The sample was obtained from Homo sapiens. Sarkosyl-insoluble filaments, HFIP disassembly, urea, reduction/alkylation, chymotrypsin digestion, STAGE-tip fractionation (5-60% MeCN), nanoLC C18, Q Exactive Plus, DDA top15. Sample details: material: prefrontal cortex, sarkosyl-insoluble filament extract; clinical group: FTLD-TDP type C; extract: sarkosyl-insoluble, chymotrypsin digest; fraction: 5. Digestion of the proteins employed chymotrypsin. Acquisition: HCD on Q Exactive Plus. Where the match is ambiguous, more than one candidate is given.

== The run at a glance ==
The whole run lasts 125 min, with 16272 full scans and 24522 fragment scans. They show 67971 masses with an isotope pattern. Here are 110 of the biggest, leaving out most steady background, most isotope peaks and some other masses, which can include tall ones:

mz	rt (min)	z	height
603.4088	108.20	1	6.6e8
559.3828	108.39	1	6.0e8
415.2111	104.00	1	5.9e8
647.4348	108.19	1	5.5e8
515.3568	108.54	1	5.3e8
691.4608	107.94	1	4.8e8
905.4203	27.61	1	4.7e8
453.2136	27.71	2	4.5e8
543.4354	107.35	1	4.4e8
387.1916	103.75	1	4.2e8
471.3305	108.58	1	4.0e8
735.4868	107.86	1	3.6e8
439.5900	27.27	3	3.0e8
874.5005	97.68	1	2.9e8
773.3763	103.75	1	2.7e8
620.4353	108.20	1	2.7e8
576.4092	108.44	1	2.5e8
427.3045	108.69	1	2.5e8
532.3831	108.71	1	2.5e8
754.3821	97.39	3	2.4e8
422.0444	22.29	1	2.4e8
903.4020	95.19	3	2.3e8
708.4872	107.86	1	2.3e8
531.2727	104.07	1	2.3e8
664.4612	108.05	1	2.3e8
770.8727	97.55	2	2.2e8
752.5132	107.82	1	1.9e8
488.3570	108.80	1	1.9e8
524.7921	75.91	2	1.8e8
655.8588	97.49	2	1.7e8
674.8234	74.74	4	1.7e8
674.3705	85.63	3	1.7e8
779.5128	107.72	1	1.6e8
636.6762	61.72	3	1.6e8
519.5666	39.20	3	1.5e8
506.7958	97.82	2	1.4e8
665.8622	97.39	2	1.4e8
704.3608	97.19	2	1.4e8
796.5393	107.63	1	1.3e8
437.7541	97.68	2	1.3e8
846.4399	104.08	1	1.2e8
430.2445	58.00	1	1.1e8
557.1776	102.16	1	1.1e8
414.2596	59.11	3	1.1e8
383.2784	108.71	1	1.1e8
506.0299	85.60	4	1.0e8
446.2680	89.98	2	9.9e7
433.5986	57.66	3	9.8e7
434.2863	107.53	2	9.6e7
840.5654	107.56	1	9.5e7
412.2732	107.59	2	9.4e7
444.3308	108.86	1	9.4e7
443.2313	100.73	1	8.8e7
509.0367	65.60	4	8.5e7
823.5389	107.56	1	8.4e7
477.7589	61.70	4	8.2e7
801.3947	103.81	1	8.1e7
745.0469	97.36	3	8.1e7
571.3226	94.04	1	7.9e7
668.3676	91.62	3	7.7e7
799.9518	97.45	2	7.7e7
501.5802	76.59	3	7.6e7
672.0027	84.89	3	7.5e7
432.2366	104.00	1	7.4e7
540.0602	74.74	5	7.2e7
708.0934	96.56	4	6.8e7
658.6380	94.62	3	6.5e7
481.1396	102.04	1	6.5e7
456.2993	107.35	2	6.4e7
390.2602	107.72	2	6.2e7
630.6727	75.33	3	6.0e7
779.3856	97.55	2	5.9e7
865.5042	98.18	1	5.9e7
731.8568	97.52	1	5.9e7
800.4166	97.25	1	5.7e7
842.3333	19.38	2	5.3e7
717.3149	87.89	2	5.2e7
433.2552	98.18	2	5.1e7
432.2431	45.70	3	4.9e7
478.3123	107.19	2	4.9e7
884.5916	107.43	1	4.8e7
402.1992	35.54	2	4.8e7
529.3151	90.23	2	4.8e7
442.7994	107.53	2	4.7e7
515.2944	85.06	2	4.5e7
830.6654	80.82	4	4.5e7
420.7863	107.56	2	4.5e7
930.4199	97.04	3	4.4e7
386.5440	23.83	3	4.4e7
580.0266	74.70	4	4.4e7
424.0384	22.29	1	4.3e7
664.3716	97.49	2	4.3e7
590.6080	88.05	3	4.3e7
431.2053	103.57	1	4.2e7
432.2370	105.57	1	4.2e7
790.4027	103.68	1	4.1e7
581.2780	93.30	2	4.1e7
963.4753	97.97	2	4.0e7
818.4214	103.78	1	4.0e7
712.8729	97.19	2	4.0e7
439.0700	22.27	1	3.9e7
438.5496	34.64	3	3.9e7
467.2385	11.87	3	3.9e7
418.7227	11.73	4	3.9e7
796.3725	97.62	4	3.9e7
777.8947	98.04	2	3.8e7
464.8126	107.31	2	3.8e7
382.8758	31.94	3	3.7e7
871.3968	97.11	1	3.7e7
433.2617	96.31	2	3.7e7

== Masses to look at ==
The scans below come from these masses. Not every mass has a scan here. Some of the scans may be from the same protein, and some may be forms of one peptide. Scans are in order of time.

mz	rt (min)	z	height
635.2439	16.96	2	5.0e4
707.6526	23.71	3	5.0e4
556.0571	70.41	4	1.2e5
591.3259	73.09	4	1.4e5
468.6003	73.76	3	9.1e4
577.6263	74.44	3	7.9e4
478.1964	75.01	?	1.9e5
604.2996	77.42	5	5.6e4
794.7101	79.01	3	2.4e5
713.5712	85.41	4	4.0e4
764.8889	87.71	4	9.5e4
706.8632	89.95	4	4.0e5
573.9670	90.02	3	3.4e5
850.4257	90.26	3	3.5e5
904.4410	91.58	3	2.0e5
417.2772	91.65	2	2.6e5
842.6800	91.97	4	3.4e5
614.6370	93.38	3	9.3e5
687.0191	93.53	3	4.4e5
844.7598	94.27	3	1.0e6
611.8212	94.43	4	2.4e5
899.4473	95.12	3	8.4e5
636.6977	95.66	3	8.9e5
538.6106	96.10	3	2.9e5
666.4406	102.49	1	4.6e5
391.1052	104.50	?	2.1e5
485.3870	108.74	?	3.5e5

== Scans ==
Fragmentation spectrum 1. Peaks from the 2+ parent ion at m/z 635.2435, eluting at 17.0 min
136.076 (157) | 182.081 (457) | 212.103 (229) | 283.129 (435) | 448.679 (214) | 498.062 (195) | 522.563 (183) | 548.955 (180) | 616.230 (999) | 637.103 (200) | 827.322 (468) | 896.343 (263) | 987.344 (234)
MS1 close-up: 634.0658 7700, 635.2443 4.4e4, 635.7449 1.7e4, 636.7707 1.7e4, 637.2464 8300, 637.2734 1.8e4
Annotation: Y immonium (136.076), y1 (182.081), internal PN (212.103), y2 (283.129), b5 (616.230), b7 (827.322), b8 (987.344)
Best match: RDDNDPNC(+57.02)TY
Match confidence: 90%

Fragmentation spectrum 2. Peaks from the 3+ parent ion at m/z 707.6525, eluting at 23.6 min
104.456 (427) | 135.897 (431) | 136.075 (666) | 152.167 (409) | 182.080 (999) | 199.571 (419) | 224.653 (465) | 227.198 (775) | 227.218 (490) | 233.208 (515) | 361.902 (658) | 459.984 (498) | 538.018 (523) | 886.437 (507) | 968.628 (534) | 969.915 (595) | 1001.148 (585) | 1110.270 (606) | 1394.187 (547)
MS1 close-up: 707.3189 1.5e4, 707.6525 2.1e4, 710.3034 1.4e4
Annotation: none
Best match: not identified

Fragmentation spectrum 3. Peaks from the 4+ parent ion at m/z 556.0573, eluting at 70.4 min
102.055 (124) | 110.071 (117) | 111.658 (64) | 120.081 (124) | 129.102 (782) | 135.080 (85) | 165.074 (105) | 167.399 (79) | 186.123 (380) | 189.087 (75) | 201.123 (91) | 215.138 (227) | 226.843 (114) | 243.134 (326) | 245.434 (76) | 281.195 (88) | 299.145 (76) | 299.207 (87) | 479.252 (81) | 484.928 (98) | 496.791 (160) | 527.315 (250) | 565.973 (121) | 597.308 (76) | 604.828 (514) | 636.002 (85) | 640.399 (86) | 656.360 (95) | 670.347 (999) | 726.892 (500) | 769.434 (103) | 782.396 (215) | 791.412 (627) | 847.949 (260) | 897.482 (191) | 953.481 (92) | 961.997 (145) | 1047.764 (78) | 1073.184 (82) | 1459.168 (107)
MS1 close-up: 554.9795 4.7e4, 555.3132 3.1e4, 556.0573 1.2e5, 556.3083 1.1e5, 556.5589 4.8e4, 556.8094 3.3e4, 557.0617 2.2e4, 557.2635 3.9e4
Annotation: E immonium (102.055), F immonium (120.081), b2 (186.123), internal IE-CO (215.138), internal IE (243.134), b3-H2O (281.195), b3 (299.207), y13^3 (484.928), y9^2 (496.791), b5 (527.315), y11^2 (604.828), b6 (640.399), y12^2 (670.347), y13^2 (726.892), b7 (769.434), y14-H2O^2 (782.396), y14^2 (791.412), y15^2 (847.949), y16^2 (897.482), y17-NH3^2 (953.481), y17^2 (961.997)
Best match: GKIEVIEIMTDRGSGKKRGF
Match confidence: 90%

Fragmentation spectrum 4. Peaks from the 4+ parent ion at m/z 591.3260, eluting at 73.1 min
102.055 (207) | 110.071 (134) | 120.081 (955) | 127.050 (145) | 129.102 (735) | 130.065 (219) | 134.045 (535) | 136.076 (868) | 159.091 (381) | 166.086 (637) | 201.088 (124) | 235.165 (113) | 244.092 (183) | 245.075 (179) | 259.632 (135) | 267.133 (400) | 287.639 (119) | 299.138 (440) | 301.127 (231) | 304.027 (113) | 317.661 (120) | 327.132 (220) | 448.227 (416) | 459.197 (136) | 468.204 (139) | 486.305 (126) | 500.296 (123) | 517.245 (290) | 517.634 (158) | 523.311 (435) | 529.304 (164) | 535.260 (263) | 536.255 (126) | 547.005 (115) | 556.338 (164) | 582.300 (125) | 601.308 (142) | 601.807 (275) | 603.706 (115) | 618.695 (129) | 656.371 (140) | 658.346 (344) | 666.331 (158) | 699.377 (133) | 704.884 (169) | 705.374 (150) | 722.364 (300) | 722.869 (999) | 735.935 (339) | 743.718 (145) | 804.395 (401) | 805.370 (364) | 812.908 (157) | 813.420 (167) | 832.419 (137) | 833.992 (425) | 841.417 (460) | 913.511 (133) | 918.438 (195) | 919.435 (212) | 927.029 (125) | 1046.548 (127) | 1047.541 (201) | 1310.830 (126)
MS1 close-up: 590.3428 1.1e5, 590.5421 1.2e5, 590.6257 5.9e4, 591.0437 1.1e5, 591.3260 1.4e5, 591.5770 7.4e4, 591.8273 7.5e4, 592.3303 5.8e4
Annotation: E immonium (102.055), F immonium (120.081), W immonium (159.091), y1 (166.086), y2 (267.133), b4 (486.305), b14^3 (523.311), b15^3 (556.338), b17^3 (656.371), b18^3 (699.377), b13^2 (735.935), b15^2 (833.992), b16^2 (927.029)
Best match: TKQKTRTVKATLNPVWNETF
Match confidence: 90%

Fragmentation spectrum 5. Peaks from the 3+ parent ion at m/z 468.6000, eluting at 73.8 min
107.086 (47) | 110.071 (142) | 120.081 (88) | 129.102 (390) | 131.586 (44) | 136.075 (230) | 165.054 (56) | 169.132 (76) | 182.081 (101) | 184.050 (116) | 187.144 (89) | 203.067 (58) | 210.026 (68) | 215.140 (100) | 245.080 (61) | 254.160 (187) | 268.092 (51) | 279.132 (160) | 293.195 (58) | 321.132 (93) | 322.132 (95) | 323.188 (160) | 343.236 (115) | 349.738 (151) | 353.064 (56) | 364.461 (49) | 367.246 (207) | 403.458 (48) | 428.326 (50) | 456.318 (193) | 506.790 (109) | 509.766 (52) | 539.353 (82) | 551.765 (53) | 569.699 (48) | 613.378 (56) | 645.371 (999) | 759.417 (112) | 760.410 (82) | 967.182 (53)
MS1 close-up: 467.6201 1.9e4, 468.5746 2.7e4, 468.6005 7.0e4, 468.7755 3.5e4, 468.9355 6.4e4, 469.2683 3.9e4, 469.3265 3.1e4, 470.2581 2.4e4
Annotation: Y immonium (136.075), y1 (182.081), internal IT-CO (187.144), internal SD (203.067), internal IT (215.140), internal PR (254.160), y2 (279.132), y5^2 (323.188), b3 (343.236), internal PRL (367.246), a4 (428.326), b4 (456.318), b9^2 (506.790), b5-H2O (539.353), y5 (645.371), b7 (759.417), y6 (760.410)
Best match: KITLTSDPRLPY
Match confidence: 99%

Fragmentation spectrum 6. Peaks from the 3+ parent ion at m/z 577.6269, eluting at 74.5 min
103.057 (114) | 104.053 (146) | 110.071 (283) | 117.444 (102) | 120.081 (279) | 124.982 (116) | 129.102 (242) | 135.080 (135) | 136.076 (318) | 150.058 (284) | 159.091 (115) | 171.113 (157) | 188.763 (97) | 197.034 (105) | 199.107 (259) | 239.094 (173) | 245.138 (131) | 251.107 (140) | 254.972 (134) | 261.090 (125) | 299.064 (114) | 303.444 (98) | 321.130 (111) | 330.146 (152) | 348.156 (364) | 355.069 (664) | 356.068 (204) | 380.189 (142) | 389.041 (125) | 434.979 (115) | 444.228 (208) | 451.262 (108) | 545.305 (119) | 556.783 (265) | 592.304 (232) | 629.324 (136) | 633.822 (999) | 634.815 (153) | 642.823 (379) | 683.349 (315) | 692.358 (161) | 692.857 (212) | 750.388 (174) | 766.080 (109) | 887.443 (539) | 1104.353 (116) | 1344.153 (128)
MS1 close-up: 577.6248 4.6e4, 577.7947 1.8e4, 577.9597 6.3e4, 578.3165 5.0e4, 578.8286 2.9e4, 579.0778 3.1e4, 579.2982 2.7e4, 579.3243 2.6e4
Annotation: M immonium (104.053), H immonium (110.071), F immonium (120.081), Y immonium (136.076), y1 (150.058), internal PT-CO (171.113), internal PT (199.107), y2 (251.107), y3-H2O (330.146), y3 (348.156), b7^2 (444.228), b10^2 (556.783), b11^2 (592.304), b12-H2O^2 (633.822), b12^2 (642.823), b13-H2O^2 (683.349), b13^2 (692.358), b13^2 13C (692.857), b6 (750.388), b7 (887.443)
Best match: YRPSFVHPGAATVPTM
Match confidence: 99%

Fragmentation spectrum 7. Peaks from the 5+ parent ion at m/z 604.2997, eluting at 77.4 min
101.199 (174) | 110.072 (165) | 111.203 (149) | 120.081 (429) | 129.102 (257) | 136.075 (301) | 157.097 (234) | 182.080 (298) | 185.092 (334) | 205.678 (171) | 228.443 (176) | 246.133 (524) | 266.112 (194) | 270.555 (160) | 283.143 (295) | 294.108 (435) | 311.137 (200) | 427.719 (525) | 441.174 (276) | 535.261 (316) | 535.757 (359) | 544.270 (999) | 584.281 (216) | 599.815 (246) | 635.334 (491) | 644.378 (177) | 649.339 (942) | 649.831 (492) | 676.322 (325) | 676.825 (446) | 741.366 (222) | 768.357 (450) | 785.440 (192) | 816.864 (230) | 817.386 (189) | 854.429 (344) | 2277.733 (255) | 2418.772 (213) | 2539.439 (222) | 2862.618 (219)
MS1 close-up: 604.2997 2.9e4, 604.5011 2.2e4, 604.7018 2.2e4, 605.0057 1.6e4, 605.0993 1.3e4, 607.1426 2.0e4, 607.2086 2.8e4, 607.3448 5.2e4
Annotation: F immonium (120.081), y6^2 (427.719), b10-H2O^2 (535.261), y8^2 (535.757), b10^2 (544.270), y9^2 (584.281), b12^2 (649.339), y11^2 (676.322), y11^2 13C (676.825), b14^2 (741.366), y13^2 (768.357), y6 (854.429)
Best match: ERVRMGPSSSPIPSPSPSPTDPKRC(+57.02)FF selected as M+1
Match confidence: 90%

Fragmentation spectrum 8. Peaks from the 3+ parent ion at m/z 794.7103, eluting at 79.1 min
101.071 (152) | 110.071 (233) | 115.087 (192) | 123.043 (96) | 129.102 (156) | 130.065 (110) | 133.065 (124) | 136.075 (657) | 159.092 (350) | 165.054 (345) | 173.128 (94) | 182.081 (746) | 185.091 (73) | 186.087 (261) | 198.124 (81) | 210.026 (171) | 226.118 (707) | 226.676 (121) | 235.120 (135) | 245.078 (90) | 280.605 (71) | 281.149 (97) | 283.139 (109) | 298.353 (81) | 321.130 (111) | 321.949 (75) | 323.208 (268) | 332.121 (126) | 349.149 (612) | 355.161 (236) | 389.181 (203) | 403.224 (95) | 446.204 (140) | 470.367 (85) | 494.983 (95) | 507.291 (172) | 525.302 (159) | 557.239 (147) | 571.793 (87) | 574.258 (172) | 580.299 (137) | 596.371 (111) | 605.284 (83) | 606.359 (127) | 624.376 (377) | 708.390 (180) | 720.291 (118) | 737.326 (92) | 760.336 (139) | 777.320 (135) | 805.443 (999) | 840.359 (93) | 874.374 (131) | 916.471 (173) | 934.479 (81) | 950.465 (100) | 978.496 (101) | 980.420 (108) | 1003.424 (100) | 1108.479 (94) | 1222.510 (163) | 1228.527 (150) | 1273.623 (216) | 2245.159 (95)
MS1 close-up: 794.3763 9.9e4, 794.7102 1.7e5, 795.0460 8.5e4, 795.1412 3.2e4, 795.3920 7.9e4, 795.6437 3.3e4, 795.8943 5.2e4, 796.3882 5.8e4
Annotation: a1 (101.071), Y immonium (136.075), W immonium (159.092), y1 (182.081), b2 (186.087), internal PQ-CO (198.124), internal PQ (226.118), y2 (281.149), internal GPQ (283.139), internal PPK (323.208), b3-NH3 (332.121), b3 (349.149), internal PQE (355.161), internal YPQ (389.181), y7^2 (403.224), b4 (446.204), internal PPKTT (525.302), b5-NH3 (557.239), y10-NH3^2 (571.793), b5 (574.258), y10^2 (580.299), y6 (708.390), b6-NH3 (720.291), b6 (737.326), internal PQYGWQ (760.336), b7-NH3 (777.320), y7 (805.443), y8-H2O (916.471), y8 (934.479), b8 (980.420), b9 (1108.479), b11 (1222.510), y12 (1273.623)
Best match: QGYPQYGWQGGPQEPPKTTVY selected as M+1
Match confidence: 99%

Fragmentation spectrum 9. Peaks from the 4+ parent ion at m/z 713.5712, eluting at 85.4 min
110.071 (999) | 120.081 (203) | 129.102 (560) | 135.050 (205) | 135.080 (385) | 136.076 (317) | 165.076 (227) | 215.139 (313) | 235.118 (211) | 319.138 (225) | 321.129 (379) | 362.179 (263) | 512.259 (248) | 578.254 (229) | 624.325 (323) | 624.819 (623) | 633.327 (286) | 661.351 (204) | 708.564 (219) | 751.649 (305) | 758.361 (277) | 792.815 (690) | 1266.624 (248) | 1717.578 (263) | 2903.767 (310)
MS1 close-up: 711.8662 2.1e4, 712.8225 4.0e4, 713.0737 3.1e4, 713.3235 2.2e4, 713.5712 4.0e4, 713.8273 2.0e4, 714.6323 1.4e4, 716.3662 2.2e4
Annotation: none
Best match: unassigned

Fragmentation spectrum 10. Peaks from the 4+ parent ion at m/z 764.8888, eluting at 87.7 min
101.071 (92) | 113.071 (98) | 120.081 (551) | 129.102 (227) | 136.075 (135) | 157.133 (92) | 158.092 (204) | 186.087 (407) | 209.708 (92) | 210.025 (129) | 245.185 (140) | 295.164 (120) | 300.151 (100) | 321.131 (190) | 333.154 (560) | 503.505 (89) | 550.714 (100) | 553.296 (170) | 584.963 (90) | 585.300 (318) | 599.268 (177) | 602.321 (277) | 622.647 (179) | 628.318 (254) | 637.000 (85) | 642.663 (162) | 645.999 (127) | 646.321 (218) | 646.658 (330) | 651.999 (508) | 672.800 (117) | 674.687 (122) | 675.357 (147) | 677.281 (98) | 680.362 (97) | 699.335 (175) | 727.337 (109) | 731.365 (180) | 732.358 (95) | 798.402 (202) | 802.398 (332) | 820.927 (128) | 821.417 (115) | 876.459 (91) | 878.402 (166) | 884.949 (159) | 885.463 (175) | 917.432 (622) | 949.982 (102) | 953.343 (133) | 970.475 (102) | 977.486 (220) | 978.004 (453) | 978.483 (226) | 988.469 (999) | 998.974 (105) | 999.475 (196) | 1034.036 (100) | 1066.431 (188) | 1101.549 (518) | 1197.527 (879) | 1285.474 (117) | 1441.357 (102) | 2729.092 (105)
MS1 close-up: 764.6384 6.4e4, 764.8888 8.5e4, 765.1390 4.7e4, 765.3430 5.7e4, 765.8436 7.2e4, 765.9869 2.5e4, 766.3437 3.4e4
Annotation: Q immonium (101.071), y3-H2O (300.151), b5 (585.300), y5 (602.321), b16^3 (628.318), b17^3 (651.999), b6 (699.335), y6 (731.365), b7 (798.402), y7 (802.398), b14^2 (820.927), y15^2 (821.417), b15-NH3^2 (876.459), b15^2 (884.949), y8 (917.432), y9-H2O (970.475), b17^2 (977.486), y9 (988.469), b18^2 (1034.036), y10 (1101.549)
Best match: RAEIDNVKKQC(+57.02)ANLQNAIADAEQRGEL selected as M+2
Match confidence: 99%

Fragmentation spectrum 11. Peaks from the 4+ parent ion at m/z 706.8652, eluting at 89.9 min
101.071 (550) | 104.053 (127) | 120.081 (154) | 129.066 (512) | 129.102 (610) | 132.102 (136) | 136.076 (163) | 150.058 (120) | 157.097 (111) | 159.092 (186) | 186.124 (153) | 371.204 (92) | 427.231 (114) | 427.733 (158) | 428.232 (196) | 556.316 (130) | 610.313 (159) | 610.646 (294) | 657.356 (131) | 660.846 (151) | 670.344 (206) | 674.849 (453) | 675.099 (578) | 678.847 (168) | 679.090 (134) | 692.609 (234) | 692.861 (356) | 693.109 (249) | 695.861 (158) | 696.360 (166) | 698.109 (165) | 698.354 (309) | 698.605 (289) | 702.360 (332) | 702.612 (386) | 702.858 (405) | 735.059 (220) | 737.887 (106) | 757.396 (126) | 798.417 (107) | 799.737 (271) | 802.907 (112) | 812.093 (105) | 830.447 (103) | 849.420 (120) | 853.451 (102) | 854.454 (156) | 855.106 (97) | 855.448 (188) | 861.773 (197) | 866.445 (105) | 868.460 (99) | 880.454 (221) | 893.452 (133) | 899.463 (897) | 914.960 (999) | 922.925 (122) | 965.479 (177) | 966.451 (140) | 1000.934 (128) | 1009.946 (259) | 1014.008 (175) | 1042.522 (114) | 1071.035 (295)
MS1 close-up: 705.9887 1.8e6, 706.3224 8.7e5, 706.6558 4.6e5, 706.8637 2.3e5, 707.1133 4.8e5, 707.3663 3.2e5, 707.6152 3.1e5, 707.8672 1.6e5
Annotation: a2 (101.071), M immonium (104.053), b2 (129.066), y1 (132.102), internal GK (186.124), b10^2 (371.204), b6 (428.232), y15^3 (610.313), y15^3 13C (610.646), y26^4 (674.849), y26^4 13C (675.099), y27^4 (692.609), y27^4 13C (692.861), y27^4 13C2 (693.109), y11^2 (702.360), p-NH3^4 (702.612), b17-NH3^2 (702.858), b23^3 (735.059), y12^2 (737.887), b11 (798.417), y22^3 (799.737), y14^2 (866.445), y25^3 (880.454), y26^3 (899.463), y15^2 (914.960), y16^2 (965.479), y17^2 (1014.008), y18^2 (1042.522), y19^2 (1071.035)
Best match: GAGGGKAGKGGPTPQEAIQRLRDTEEML
Match confidence: 90%

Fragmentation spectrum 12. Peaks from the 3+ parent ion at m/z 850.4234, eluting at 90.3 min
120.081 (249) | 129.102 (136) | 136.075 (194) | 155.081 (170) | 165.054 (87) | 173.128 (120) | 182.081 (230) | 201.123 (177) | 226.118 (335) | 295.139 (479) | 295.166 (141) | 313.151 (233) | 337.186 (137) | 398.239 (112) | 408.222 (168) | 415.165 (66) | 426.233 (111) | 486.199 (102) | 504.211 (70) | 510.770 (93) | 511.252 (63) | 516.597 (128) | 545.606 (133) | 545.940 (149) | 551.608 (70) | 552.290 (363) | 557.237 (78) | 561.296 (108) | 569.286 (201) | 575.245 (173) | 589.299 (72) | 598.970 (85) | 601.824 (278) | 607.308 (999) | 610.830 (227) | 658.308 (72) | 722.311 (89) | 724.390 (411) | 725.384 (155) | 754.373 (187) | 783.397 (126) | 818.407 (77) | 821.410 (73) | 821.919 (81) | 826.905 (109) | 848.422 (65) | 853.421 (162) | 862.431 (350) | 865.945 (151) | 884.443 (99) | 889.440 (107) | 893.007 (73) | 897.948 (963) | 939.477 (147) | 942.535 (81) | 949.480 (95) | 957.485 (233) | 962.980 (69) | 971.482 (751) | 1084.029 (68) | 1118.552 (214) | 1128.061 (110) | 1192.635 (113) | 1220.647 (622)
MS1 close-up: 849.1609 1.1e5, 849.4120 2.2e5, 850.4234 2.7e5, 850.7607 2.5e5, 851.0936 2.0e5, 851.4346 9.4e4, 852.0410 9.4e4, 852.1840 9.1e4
Annotation: F immonium (120.081), Y immonium (136.075), internal PG (155.081), internal TV-CO (173.128), y1 (182.081), internal TV (201.123), internal PGA (226.118), y2 (295.166), internal PGAS (313.151), internal PGASL (426.233), internal PTM(+15.99)SA (504.211), b10^2 (510.770), b11-H2O^2 (552.290), b11^2 (561.296), internal PTM(+15.99)SAA (575.245), y6-H2O (589.299), b12-H2O^2 (601.824), y6 (607.308), b12^2 (610.830), b6 (724.390), y7 (754.373), b15^2 (783.397), b16-NH3^2 (818.407), b16^2 (826.905), b17-H2O^2 (853.421), b17^2 (862.431), b18-NH3^2 (889.440), b18^2 (897.948), b19-NH3^2 (962.980), b19^2 (971.482), b22^2 (1084.029), b23-H2O^2 (1118.552), b12 (1220.647)
Best match: RPSFVHPGAATVPTM(+15.99)SAAFPGASLY selected as M+1
Match confidence: 99%

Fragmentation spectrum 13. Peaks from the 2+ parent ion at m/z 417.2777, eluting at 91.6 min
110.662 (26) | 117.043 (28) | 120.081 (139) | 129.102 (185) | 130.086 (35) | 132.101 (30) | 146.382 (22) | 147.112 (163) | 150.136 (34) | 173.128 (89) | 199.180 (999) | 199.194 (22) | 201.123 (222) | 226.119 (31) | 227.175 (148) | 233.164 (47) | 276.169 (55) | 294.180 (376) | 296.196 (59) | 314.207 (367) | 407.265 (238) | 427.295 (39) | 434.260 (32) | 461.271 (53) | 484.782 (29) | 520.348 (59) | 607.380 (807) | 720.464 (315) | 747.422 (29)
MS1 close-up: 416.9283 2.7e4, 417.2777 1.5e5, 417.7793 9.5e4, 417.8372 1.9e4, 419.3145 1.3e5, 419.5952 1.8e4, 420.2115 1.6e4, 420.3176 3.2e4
Annotation: F immonium (120.081), y1-H2O (129.102), y1-NH3 (130.086), y1 (147.112), internal IS-CO (173.128), a2 (199.180), internal IS (201.123), b2 (227.175), y2-H2O (276.169), y2 (294.180), b3-H2O (296.196), b3 (314.207), y3 (407.265), b4 (427.295), internal SILF (461.271), y4 (520.348), y5 (607.380), y6 (720.464)
Best match: IISILFK
Match confidence: 99%

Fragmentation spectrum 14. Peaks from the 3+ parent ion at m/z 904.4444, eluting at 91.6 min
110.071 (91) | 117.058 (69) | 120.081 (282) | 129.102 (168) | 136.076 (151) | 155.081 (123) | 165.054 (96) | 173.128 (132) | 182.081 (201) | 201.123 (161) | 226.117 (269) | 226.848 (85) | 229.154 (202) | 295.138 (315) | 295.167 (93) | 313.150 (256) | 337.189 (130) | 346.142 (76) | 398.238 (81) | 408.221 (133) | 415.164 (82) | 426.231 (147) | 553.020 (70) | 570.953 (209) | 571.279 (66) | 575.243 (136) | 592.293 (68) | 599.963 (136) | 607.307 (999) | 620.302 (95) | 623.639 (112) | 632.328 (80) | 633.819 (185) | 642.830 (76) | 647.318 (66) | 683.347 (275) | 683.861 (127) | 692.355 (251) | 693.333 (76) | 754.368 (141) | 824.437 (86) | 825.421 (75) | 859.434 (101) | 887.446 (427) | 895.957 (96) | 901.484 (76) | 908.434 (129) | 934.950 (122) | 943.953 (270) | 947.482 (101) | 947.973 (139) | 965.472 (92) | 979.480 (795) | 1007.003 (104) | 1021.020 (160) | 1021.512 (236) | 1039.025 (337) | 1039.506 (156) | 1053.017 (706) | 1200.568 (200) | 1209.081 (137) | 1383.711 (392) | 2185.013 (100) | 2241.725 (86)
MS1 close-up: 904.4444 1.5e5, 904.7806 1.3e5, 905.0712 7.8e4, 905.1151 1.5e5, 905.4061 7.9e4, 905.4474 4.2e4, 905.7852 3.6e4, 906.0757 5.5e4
Against scan 6, the neutral mass is about 980.45 Da heavier. Recurring here: scan 6's b7, b11^2, b12^2 and b13^2.
Annotation: H immonium (110.071), F immonium (120.081), Y immonium (136.076), internal PG (155.081), internal TV-CO (173.128), y1 (182.081), internal TV (201.123), internal PGA (226.117), y2 (295.167), internal PGAS (313.150), internal PTM(+15.99) (346.142), internal PGASL (426.231), internal PTM(+15.99)SAA (575.243), b11^2 (592.293), y6 (607.307), b12-H2O^2 (633.819), b12^2 (642.830), b13-H2O^2 (683.347), b13-NH3^2 (683.861), b13^2 (692.355), y7 (754.368), y8 (825.421), b7 (887.446), b17^2 (908.434), b18-H2O^2 (934.950), b18^2 (943.953), y10-H2O (965.472), b19^2 (979.480), b20^2 (1053.017), b24-NH3^2 (1200.568), b24^2 (1209.081), b13 (1383.711), b21-NH3 (2185.013)
Best match: YRPSFVHPGAATVPTM(+15.99)SAAFPGASLY
Match confidence: 90%

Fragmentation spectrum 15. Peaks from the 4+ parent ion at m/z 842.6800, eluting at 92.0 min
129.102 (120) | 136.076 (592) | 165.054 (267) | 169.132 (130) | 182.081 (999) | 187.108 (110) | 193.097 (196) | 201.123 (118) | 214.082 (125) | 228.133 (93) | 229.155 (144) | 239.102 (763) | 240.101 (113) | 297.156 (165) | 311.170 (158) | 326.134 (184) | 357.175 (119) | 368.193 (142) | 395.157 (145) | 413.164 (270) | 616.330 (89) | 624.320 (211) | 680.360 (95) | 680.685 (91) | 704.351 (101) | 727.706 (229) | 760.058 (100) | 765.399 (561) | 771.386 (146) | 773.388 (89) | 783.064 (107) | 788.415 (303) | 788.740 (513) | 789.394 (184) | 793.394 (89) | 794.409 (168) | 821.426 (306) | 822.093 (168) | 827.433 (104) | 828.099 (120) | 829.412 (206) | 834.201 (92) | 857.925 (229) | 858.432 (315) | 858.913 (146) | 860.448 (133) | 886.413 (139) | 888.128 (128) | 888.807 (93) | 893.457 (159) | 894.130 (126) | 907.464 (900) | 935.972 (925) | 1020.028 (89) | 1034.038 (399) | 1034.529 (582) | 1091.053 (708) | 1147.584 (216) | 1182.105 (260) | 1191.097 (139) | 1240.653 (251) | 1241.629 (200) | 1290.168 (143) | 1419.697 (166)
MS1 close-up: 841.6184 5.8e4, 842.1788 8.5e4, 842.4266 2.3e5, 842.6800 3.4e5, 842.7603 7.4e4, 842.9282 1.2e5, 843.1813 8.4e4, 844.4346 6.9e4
Annotation: Y immonium (136.076), y1 (182.081), internal SV (187.108), internal LS (201.123), internal NI (228.133), y2 (239.102), internal PVN (311.170), y3 (326.134), internal GPVN (368.193), y4-H2O (395.157), y4 (413.164), b17^3 (624.320), b20^3 (727.706), b21^3 (765.399), b22^3 (794.409), b23^3 (827.433), b14^2 (829.412), b15^2 (857.925), b15^2 13C (858.432), b24^3 (860.448), y9 (886.413), b25^3 (894.130), b16^2 (907.464), b17^2 (935.972), b19^2 (1034.038), b20^2 (1091.053), b21^2 (1147.584), b22-H2O^2 (1182.105), b22^2 (1191.097), b23^2 (1240.653), b24^2 (1290.168)
Best match: RKLLEGEEC(+57.02)RLSGEGVGPVNISVVTSSVSSGY selected as M+2
Match confidence: 90%

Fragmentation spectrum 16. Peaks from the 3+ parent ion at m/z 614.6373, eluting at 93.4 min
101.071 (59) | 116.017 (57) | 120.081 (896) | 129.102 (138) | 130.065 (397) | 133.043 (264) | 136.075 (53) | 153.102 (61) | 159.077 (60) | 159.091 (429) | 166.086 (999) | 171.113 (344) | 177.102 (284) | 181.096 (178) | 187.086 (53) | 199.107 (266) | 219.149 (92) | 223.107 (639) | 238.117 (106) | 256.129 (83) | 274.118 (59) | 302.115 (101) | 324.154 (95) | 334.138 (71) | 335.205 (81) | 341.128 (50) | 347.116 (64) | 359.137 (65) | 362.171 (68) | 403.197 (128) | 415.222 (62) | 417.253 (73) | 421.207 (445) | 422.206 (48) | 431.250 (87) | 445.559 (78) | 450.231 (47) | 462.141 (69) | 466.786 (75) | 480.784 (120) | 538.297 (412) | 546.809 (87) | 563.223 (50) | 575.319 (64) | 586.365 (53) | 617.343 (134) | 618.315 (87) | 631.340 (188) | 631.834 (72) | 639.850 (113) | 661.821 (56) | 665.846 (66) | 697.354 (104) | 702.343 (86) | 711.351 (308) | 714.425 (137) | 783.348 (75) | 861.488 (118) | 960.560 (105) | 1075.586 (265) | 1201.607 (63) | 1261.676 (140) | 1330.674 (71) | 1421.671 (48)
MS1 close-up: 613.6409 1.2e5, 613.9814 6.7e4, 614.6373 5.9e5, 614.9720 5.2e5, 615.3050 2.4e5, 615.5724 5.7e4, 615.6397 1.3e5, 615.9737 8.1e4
Annotation: Q immonium (101.071), F immonium (120.081), C(cam) immonium (133.043), internal TG (159.077), W immonium (159.091), y1 (166.086), internal PT-CO (171.113), internal PT-H2O (181.096), internal PT (199.107), y2 (223.107), internal PTG-H2O (238.117), internal PTG (256.129), internal DW-CO (274.118), internal DW (302.115), y3 (324.154), internal C(+57.02)PT-H2O (341.128), internal WC(+57.02) (347.116), internal C(+57.02)PT (359.137), internal FVD (362.171), y4-H2O (403.197), y4 (421.207), b7^2 (431.250), internal DWC(+57.02) (462.141), b8^2 (480.784), b9^2 (538.297), y5-H2O (563.223), b5 (586.365), b10^2 (631.340), b11-H2O^2 (702.343), b11^2 (711.351), b6 (714.425), b7 (861.488), b8 (960.560), b9 (1075.586), b10 (1261.676)
Best match: TKRSIQFVDWC(+57.02)PTGF
Match confidence: 99%

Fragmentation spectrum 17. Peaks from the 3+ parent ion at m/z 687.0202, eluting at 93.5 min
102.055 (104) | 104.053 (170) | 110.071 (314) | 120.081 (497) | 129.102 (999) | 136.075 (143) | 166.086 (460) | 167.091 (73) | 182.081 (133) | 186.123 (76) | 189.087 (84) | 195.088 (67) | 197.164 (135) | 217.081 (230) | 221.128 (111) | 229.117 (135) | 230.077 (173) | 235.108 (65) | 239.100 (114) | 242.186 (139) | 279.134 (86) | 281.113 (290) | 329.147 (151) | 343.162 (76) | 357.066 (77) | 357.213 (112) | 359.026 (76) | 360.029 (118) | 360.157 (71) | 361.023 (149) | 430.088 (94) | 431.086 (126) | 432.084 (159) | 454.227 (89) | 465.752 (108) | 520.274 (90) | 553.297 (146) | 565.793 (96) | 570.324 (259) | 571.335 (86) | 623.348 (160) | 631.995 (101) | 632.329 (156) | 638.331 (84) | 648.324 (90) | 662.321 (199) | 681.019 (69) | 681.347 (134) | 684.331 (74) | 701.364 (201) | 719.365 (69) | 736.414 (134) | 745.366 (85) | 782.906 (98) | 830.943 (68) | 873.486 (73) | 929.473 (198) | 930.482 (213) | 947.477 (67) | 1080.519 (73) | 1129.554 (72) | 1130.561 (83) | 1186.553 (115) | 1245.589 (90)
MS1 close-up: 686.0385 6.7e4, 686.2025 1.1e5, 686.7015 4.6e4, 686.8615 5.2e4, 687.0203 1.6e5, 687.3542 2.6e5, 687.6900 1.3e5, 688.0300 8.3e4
Annotation: E immonium (102.055), M immonium (104.053), H immonium (110.071), F immonium (120.081), y1 (166.086), internal GH-CO (167.091), internal TD-CO (189.087), internal GH (195.088), internal TD (217.081), internal LD (229.117), internal DN (230.077), b2 (242.186), y2 (281.113), internal DNV (329.147), internal LDN (343.162), b3 (357.213), internal MLD (360.157), b4-NH3 (454.227), y8^2 (465.752), b5-NH3 (553.297), y10^2 (565.793), b5 (570.324), y5 (623.348), b12^2 (662.321), p-H2O^3 (681.019), p-NH3^3 (681.347), b6-NH3 (684.331), b6 (701.364), y6 (736.414), y13^2 (745.366), b14^2 (782.906), b15-NH3^2 (830.943), y7 (873.486), b8 (929.473), b8 13C (930.482), b17^2 (947.477), b10 (1129.554), b10 13C (1130.561), y11 (1245.589)
Best match: KLDNVMLDAEGHIKITDF
Match confidence: 99%

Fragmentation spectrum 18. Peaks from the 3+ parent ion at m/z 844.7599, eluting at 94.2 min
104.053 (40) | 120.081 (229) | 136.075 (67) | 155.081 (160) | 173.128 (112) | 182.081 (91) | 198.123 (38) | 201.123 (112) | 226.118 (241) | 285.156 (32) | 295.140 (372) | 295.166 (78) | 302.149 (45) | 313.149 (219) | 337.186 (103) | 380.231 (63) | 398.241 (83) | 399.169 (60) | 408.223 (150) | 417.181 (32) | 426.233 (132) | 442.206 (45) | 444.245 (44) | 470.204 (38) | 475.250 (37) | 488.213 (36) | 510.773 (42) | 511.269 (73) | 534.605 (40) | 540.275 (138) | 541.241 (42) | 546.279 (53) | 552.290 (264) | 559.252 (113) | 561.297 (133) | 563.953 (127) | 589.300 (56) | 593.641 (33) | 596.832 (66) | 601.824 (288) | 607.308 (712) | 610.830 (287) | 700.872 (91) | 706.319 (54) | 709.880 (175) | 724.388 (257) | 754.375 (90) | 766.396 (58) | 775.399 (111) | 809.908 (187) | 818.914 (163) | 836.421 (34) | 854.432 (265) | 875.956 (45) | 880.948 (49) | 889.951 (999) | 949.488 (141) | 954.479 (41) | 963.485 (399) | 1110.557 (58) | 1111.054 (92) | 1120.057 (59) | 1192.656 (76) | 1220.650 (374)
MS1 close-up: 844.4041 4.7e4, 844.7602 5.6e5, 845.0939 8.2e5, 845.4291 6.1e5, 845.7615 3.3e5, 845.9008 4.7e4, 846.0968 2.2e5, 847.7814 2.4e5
Relative to scan 14, this peptide measures about 179.05 Da lighter. The peaks in common include that scan's y1, y2, y6 and y7. Moved by the same mass, divided by the ion's charge: scan 14's b17^2 to 818.914 (b16^2 here), b18^2 to 854.432 (b17^2 here), b19^2 to 889.951 (b18^2 here), b20^2 to 963.485 (b19^2 here).
Annotation: M immonium (104.053), F immonium (120.081), Y immonium (136.075), internal PG (155.081), internal TV-CO (173.128), y1 (182.081), internal TV (201.123), internal PGA (226.118), y2 (295.166), internal FPG (302.149), internal PGAS (313.149), internal PTMS (417.181), internal PGASL (426.233), b9^2 (475.250), internal PTMSA (488.213), b10^2 (510.773), b11-H2O^2 (552.290), internal PTMSAA (559.252), b11^2 (561.297), y6-H2O (589.300), b12-H2O^2 (601.824), y6 (607.308), b12^2 (610.830), b14-H2O^2 (700.872), b14^2 (709.880), b6 (724.388), y7 (754.375), b15-H2O^2 (766.396), b15^2 (775.399), b16-H2O^2 (809.908), b16^2 (818.914), b17^2 (854.432), b18-H2O^2 (880.948), b18^2 (889.951), b19-H2O^2 (954.479), b19^2 (963.485), b23-H2O^2 (1110.557), b23-NH3^2 (1111.054), a12 (1192.656), b12 (1220.650)
Best match: RPSFVHPGAATVPTMSAAFPGASLY
Match confidence: 99%

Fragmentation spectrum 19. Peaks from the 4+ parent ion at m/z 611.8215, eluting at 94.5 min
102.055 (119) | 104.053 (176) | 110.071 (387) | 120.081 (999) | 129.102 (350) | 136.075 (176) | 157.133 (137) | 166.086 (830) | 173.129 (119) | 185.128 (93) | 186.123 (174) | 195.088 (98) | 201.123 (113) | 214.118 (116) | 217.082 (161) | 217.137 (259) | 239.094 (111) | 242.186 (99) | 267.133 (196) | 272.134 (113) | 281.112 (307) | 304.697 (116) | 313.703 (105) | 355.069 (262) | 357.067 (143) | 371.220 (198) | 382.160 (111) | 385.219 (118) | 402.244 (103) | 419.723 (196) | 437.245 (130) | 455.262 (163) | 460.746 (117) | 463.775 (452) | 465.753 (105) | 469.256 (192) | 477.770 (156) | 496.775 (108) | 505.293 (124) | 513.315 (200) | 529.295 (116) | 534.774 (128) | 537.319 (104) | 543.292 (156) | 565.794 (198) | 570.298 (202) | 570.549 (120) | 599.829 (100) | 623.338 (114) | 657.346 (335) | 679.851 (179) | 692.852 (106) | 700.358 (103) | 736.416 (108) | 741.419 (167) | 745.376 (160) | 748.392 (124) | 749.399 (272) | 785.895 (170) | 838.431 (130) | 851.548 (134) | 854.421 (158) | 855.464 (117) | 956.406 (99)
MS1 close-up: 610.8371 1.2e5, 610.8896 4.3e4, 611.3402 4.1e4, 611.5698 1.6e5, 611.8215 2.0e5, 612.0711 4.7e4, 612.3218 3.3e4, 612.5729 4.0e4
Annotation: E immonium (102.055), M immonium (104.053), H immonium (110.071), F immonium (120.081), y1 (166.086), internal NV-CO (186.123), internal GH (195.088), internal NV (214.118), internal TD (217.082), internal LK (242.186), b2 (272.134), y2 (281.112), b5-H2O^2 (304.697), b5^2 (313.703), b6^2 (371.220), y3 (382.160), b3 (385.219), b7-NH3^2 (419.723), y7^2 (437.245), y8^2 (465.753), b8-NH3^2 (469.256), b8^2 (477.770), b4 (513.315), b9-NH3^2 (534.774), b9^2 (543.292), y10^2 (565.794), b10^2 (599.829), y5 (623.338), b11^2 (657.346), y12^2 (679.851), y6 (736.416), b6 (741.419), y13^2 (745.376), b14^2 (785.895), b7-NH3 (838.431), b15^2 (854.421), b7 (855.464)
Best match: RDLKLDNVMLDAEGHIKITDF selected as M+1
Match confidence: 99%

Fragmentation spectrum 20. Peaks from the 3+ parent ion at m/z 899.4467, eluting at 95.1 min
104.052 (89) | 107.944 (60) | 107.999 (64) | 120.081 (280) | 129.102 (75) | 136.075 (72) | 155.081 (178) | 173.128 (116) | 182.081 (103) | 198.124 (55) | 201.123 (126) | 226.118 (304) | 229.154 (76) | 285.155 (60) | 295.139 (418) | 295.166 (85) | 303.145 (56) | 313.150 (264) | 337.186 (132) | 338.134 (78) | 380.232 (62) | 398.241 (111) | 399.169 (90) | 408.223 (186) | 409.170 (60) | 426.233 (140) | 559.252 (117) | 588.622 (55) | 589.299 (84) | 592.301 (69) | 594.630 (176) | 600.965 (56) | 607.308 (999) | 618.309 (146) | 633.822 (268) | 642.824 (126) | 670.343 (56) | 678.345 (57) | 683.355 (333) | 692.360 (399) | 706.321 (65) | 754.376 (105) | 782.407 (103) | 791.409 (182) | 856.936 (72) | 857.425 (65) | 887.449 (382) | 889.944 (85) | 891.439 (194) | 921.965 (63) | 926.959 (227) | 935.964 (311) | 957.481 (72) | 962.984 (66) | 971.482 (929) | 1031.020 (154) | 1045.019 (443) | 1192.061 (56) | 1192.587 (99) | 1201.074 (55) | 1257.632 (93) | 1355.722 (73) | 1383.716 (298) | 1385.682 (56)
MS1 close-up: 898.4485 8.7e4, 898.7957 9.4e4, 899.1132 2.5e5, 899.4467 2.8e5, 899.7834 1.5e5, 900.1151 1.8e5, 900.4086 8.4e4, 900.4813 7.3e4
Annotation: M immonium (104.052), F immonium (120.081), Y immonium (136.075), internal PG (155.081), internal TV-CO (173.128), y1 (182.081), internal TV (201.123), internal PGA (226.118), y2 (295.166), b2-NH3 (303.145), internal PGAS (313.150), internal PGASL (426.233), internal PTMSAA (559.252), y6-H2O (589.299), b11^2 (592.301), y6 (607.308), b12-H2O^2 (633.822), b12^2 (642.824), b13-H2O^2 (683.355), b13^2 (692.360), y7 (754.376), b15-H2O^2 (782.407), b15^2 (791.409), b16^2 (856.936), b7 (887.449), b17-H2O^2 (891.439), b18-H2O^2 (926.959), b18^2 (935.964), b19^2 (971.482), b20^2 (1045.019), b24-NH3^2 (1192.587), b25^2 (1257.632), a13 (1355.722), b13 (1383.716)
Best match: YRPSFVHPGAATVPTMSAAFPGASLY selected as M+1
Match confidence: 90%

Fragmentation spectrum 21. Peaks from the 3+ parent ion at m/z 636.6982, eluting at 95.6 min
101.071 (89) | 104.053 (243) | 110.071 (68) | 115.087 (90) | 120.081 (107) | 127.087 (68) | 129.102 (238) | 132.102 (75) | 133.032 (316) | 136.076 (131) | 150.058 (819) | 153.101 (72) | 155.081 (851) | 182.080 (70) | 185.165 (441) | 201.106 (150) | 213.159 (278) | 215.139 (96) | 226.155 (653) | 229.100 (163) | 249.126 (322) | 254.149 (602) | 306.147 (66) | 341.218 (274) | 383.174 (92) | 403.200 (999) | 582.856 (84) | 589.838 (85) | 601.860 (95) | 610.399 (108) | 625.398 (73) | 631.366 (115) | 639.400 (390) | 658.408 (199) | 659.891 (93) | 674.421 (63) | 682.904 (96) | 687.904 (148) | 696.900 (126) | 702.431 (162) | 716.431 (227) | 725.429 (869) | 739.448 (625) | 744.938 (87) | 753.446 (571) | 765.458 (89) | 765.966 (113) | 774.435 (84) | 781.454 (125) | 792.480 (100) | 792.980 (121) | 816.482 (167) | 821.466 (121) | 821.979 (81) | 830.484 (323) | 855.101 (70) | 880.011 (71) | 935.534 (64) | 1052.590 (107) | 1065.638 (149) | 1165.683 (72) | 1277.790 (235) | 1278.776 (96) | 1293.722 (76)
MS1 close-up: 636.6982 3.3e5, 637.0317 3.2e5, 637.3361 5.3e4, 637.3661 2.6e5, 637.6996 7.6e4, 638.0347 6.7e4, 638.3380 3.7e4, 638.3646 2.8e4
Annotation: Q immonium (101.071), M immonium (104.053), internal PG-CO (127.087), y1 (150.058), internal PG (155.081), a2 (185.165), internal PM-CO (201.106), b2 (213.159), internal TL (215.139), internal PK (226.155), internal PM (229.100), y2 (249.126), internal PGV (254.149), y3 (306.147), b3 (341.218), internal PMPG (383.174), y4 (403.200), b10^2 (582.856), b5 (610.399), b11^2 (639.400), b6 (725.429), b13-NH3^2 (744.938), b13^2 (753.446), b15^2 (830.484), b16^2 (880.011), b11 (1277.790)
Best match: IVQIRDPKTLLPMPGVM
Match confidence: 99%

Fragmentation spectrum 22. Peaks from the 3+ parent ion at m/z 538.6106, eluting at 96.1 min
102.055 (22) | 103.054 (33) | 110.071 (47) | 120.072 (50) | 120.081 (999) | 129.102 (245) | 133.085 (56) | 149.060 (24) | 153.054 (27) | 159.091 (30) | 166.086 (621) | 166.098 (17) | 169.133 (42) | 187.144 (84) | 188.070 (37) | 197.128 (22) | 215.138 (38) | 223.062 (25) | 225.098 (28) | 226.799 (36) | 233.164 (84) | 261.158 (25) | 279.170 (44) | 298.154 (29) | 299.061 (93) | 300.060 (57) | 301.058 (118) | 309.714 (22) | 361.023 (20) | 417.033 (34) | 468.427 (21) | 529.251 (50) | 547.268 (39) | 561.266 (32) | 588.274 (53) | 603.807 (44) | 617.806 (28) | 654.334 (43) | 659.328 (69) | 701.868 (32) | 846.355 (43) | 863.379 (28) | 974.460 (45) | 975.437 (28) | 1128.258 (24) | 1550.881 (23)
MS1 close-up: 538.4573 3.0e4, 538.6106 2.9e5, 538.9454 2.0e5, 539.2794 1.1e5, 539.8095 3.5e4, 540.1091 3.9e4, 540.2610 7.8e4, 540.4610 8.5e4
Annotation: E immonium (102.055), F immonium (120.081), W immonium (159.091), y1 (166.086), internal IT-CO (187.144), internal IT-H2O (197.128), internal IT (215.138), y2-H2O (261.158), y2 (279.170), b2-NH3 (298.154), b9^2 (561.266), b5 (588.274), b10^2 (617.806), b11-H2O^2 (659.328), b7 (846.355), b8 (974.460)
Best match: KWGTDEEKFITIF
Match confidence: 99%

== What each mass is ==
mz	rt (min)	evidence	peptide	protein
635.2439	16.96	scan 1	RDDNDPNC(+57.02)TY	ACOX3
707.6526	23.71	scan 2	unlabelled	-
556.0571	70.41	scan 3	GKIEVIEIMTDRGSGKKRGF	HNRNPA1 (or a close relative)
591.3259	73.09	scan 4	TKQKTRTVKATLNPVWNETF	PRKCG
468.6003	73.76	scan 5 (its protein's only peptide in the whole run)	KITLTSDPRLPY	UFM1 (rests on one peptide)
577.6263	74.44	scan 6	YRPSFVHPGAATVPTM	DAZAP2
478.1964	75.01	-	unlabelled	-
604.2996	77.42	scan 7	ERVRMGPSSSPIPSPSPSPTDPKRC(+57.02)FF selected as M+1	PRKCG
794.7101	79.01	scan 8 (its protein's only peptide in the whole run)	QGYPQYGWQGGPQEPPKTTVY selected as M+1	CYSTM1 (rests on one peptide)
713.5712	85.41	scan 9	unlabelled	-
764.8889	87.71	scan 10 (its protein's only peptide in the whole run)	RAEIDNVKKQC(+57.02)ANLQNAIADAEQRGEL selected as M+2	KRT5 (or a close relative), a contaminant (rests on one peptide)
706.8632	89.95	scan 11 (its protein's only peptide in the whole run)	GAGGGKAGKGGPTPQEAIQRLRDTEEML	CHMP4B (rests on one peptide)
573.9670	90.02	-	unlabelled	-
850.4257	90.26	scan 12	RPSFVHPGAATVPTM(+15.99)SAAFPGASLY selected as M+1	DAZAP2
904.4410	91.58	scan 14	YRPSFVHPGAATVPTM(+15.99)SAAFPGASLY	DAZAP2
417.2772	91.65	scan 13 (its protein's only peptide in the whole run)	IISILFK	GJA1 (or a close relative) (rests on one peptide)
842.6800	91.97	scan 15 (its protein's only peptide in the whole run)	RKLLEGEEC(+57.02)RLSGEGVGPVNISVVTSSVSSGY selected as M+2	KRT5 (or a close relative), a contaminant (rests on one peptide)
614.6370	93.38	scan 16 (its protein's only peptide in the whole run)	TKRSIQFVDWC(+57.02)PTGF	TUBA1B (or a close relative) (rests on one peptide)
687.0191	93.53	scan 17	KLDNVMLDAEGHIKITDF	PRKCG
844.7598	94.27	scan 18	RPSFVHPGAATVPTMSAAFPGASLY	DAZAP2
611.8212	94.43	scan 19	RDLKLDNVMLDAEGHIKITDF selected as M+1	PRKCG
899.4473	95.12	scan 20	YRPSFVHPGAATVPTMSAAFPGASLY selected as M+1	DAZAP2
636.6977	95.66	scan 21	IVQIRDPKTLLPMPGVM	ACOX3
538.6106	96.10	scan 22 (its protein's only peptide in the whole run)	KWGTDEEKFITIF	ANXA5 (rests on one peptide)
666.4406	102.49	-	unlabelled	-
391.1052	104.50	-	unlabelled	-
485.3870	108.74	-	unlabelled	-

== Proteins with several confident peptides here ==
- Scans 1 and 21: 2 peptides of Peroxisomal acyl-coenzyme A oxidase 3 (ACOX3, O15254). These scans cover residues 227-243 and 441-450 of its 700 residues.
- Scans 4, 7, 17 and 19: 4 peptides of Protein kinase C gamma type (PRKCG, P05129). These scans cover residues 208-227, 313-339 and 479-499 of its 697 residues.
- Scans 6, 12, 14, 18 and 20: 3 peptides of DAZ-associated protein 2 (DAZAP2, Q15038). These scans cover residues 46-71 of its 168 residues.
- Scans 10 and 15: 2 peptides of Keratin, type II cytoskeletal 5 (KRT5, P13647), a common contaminant. These scans cover residues 397-423 and 471-502 of its 590 residues.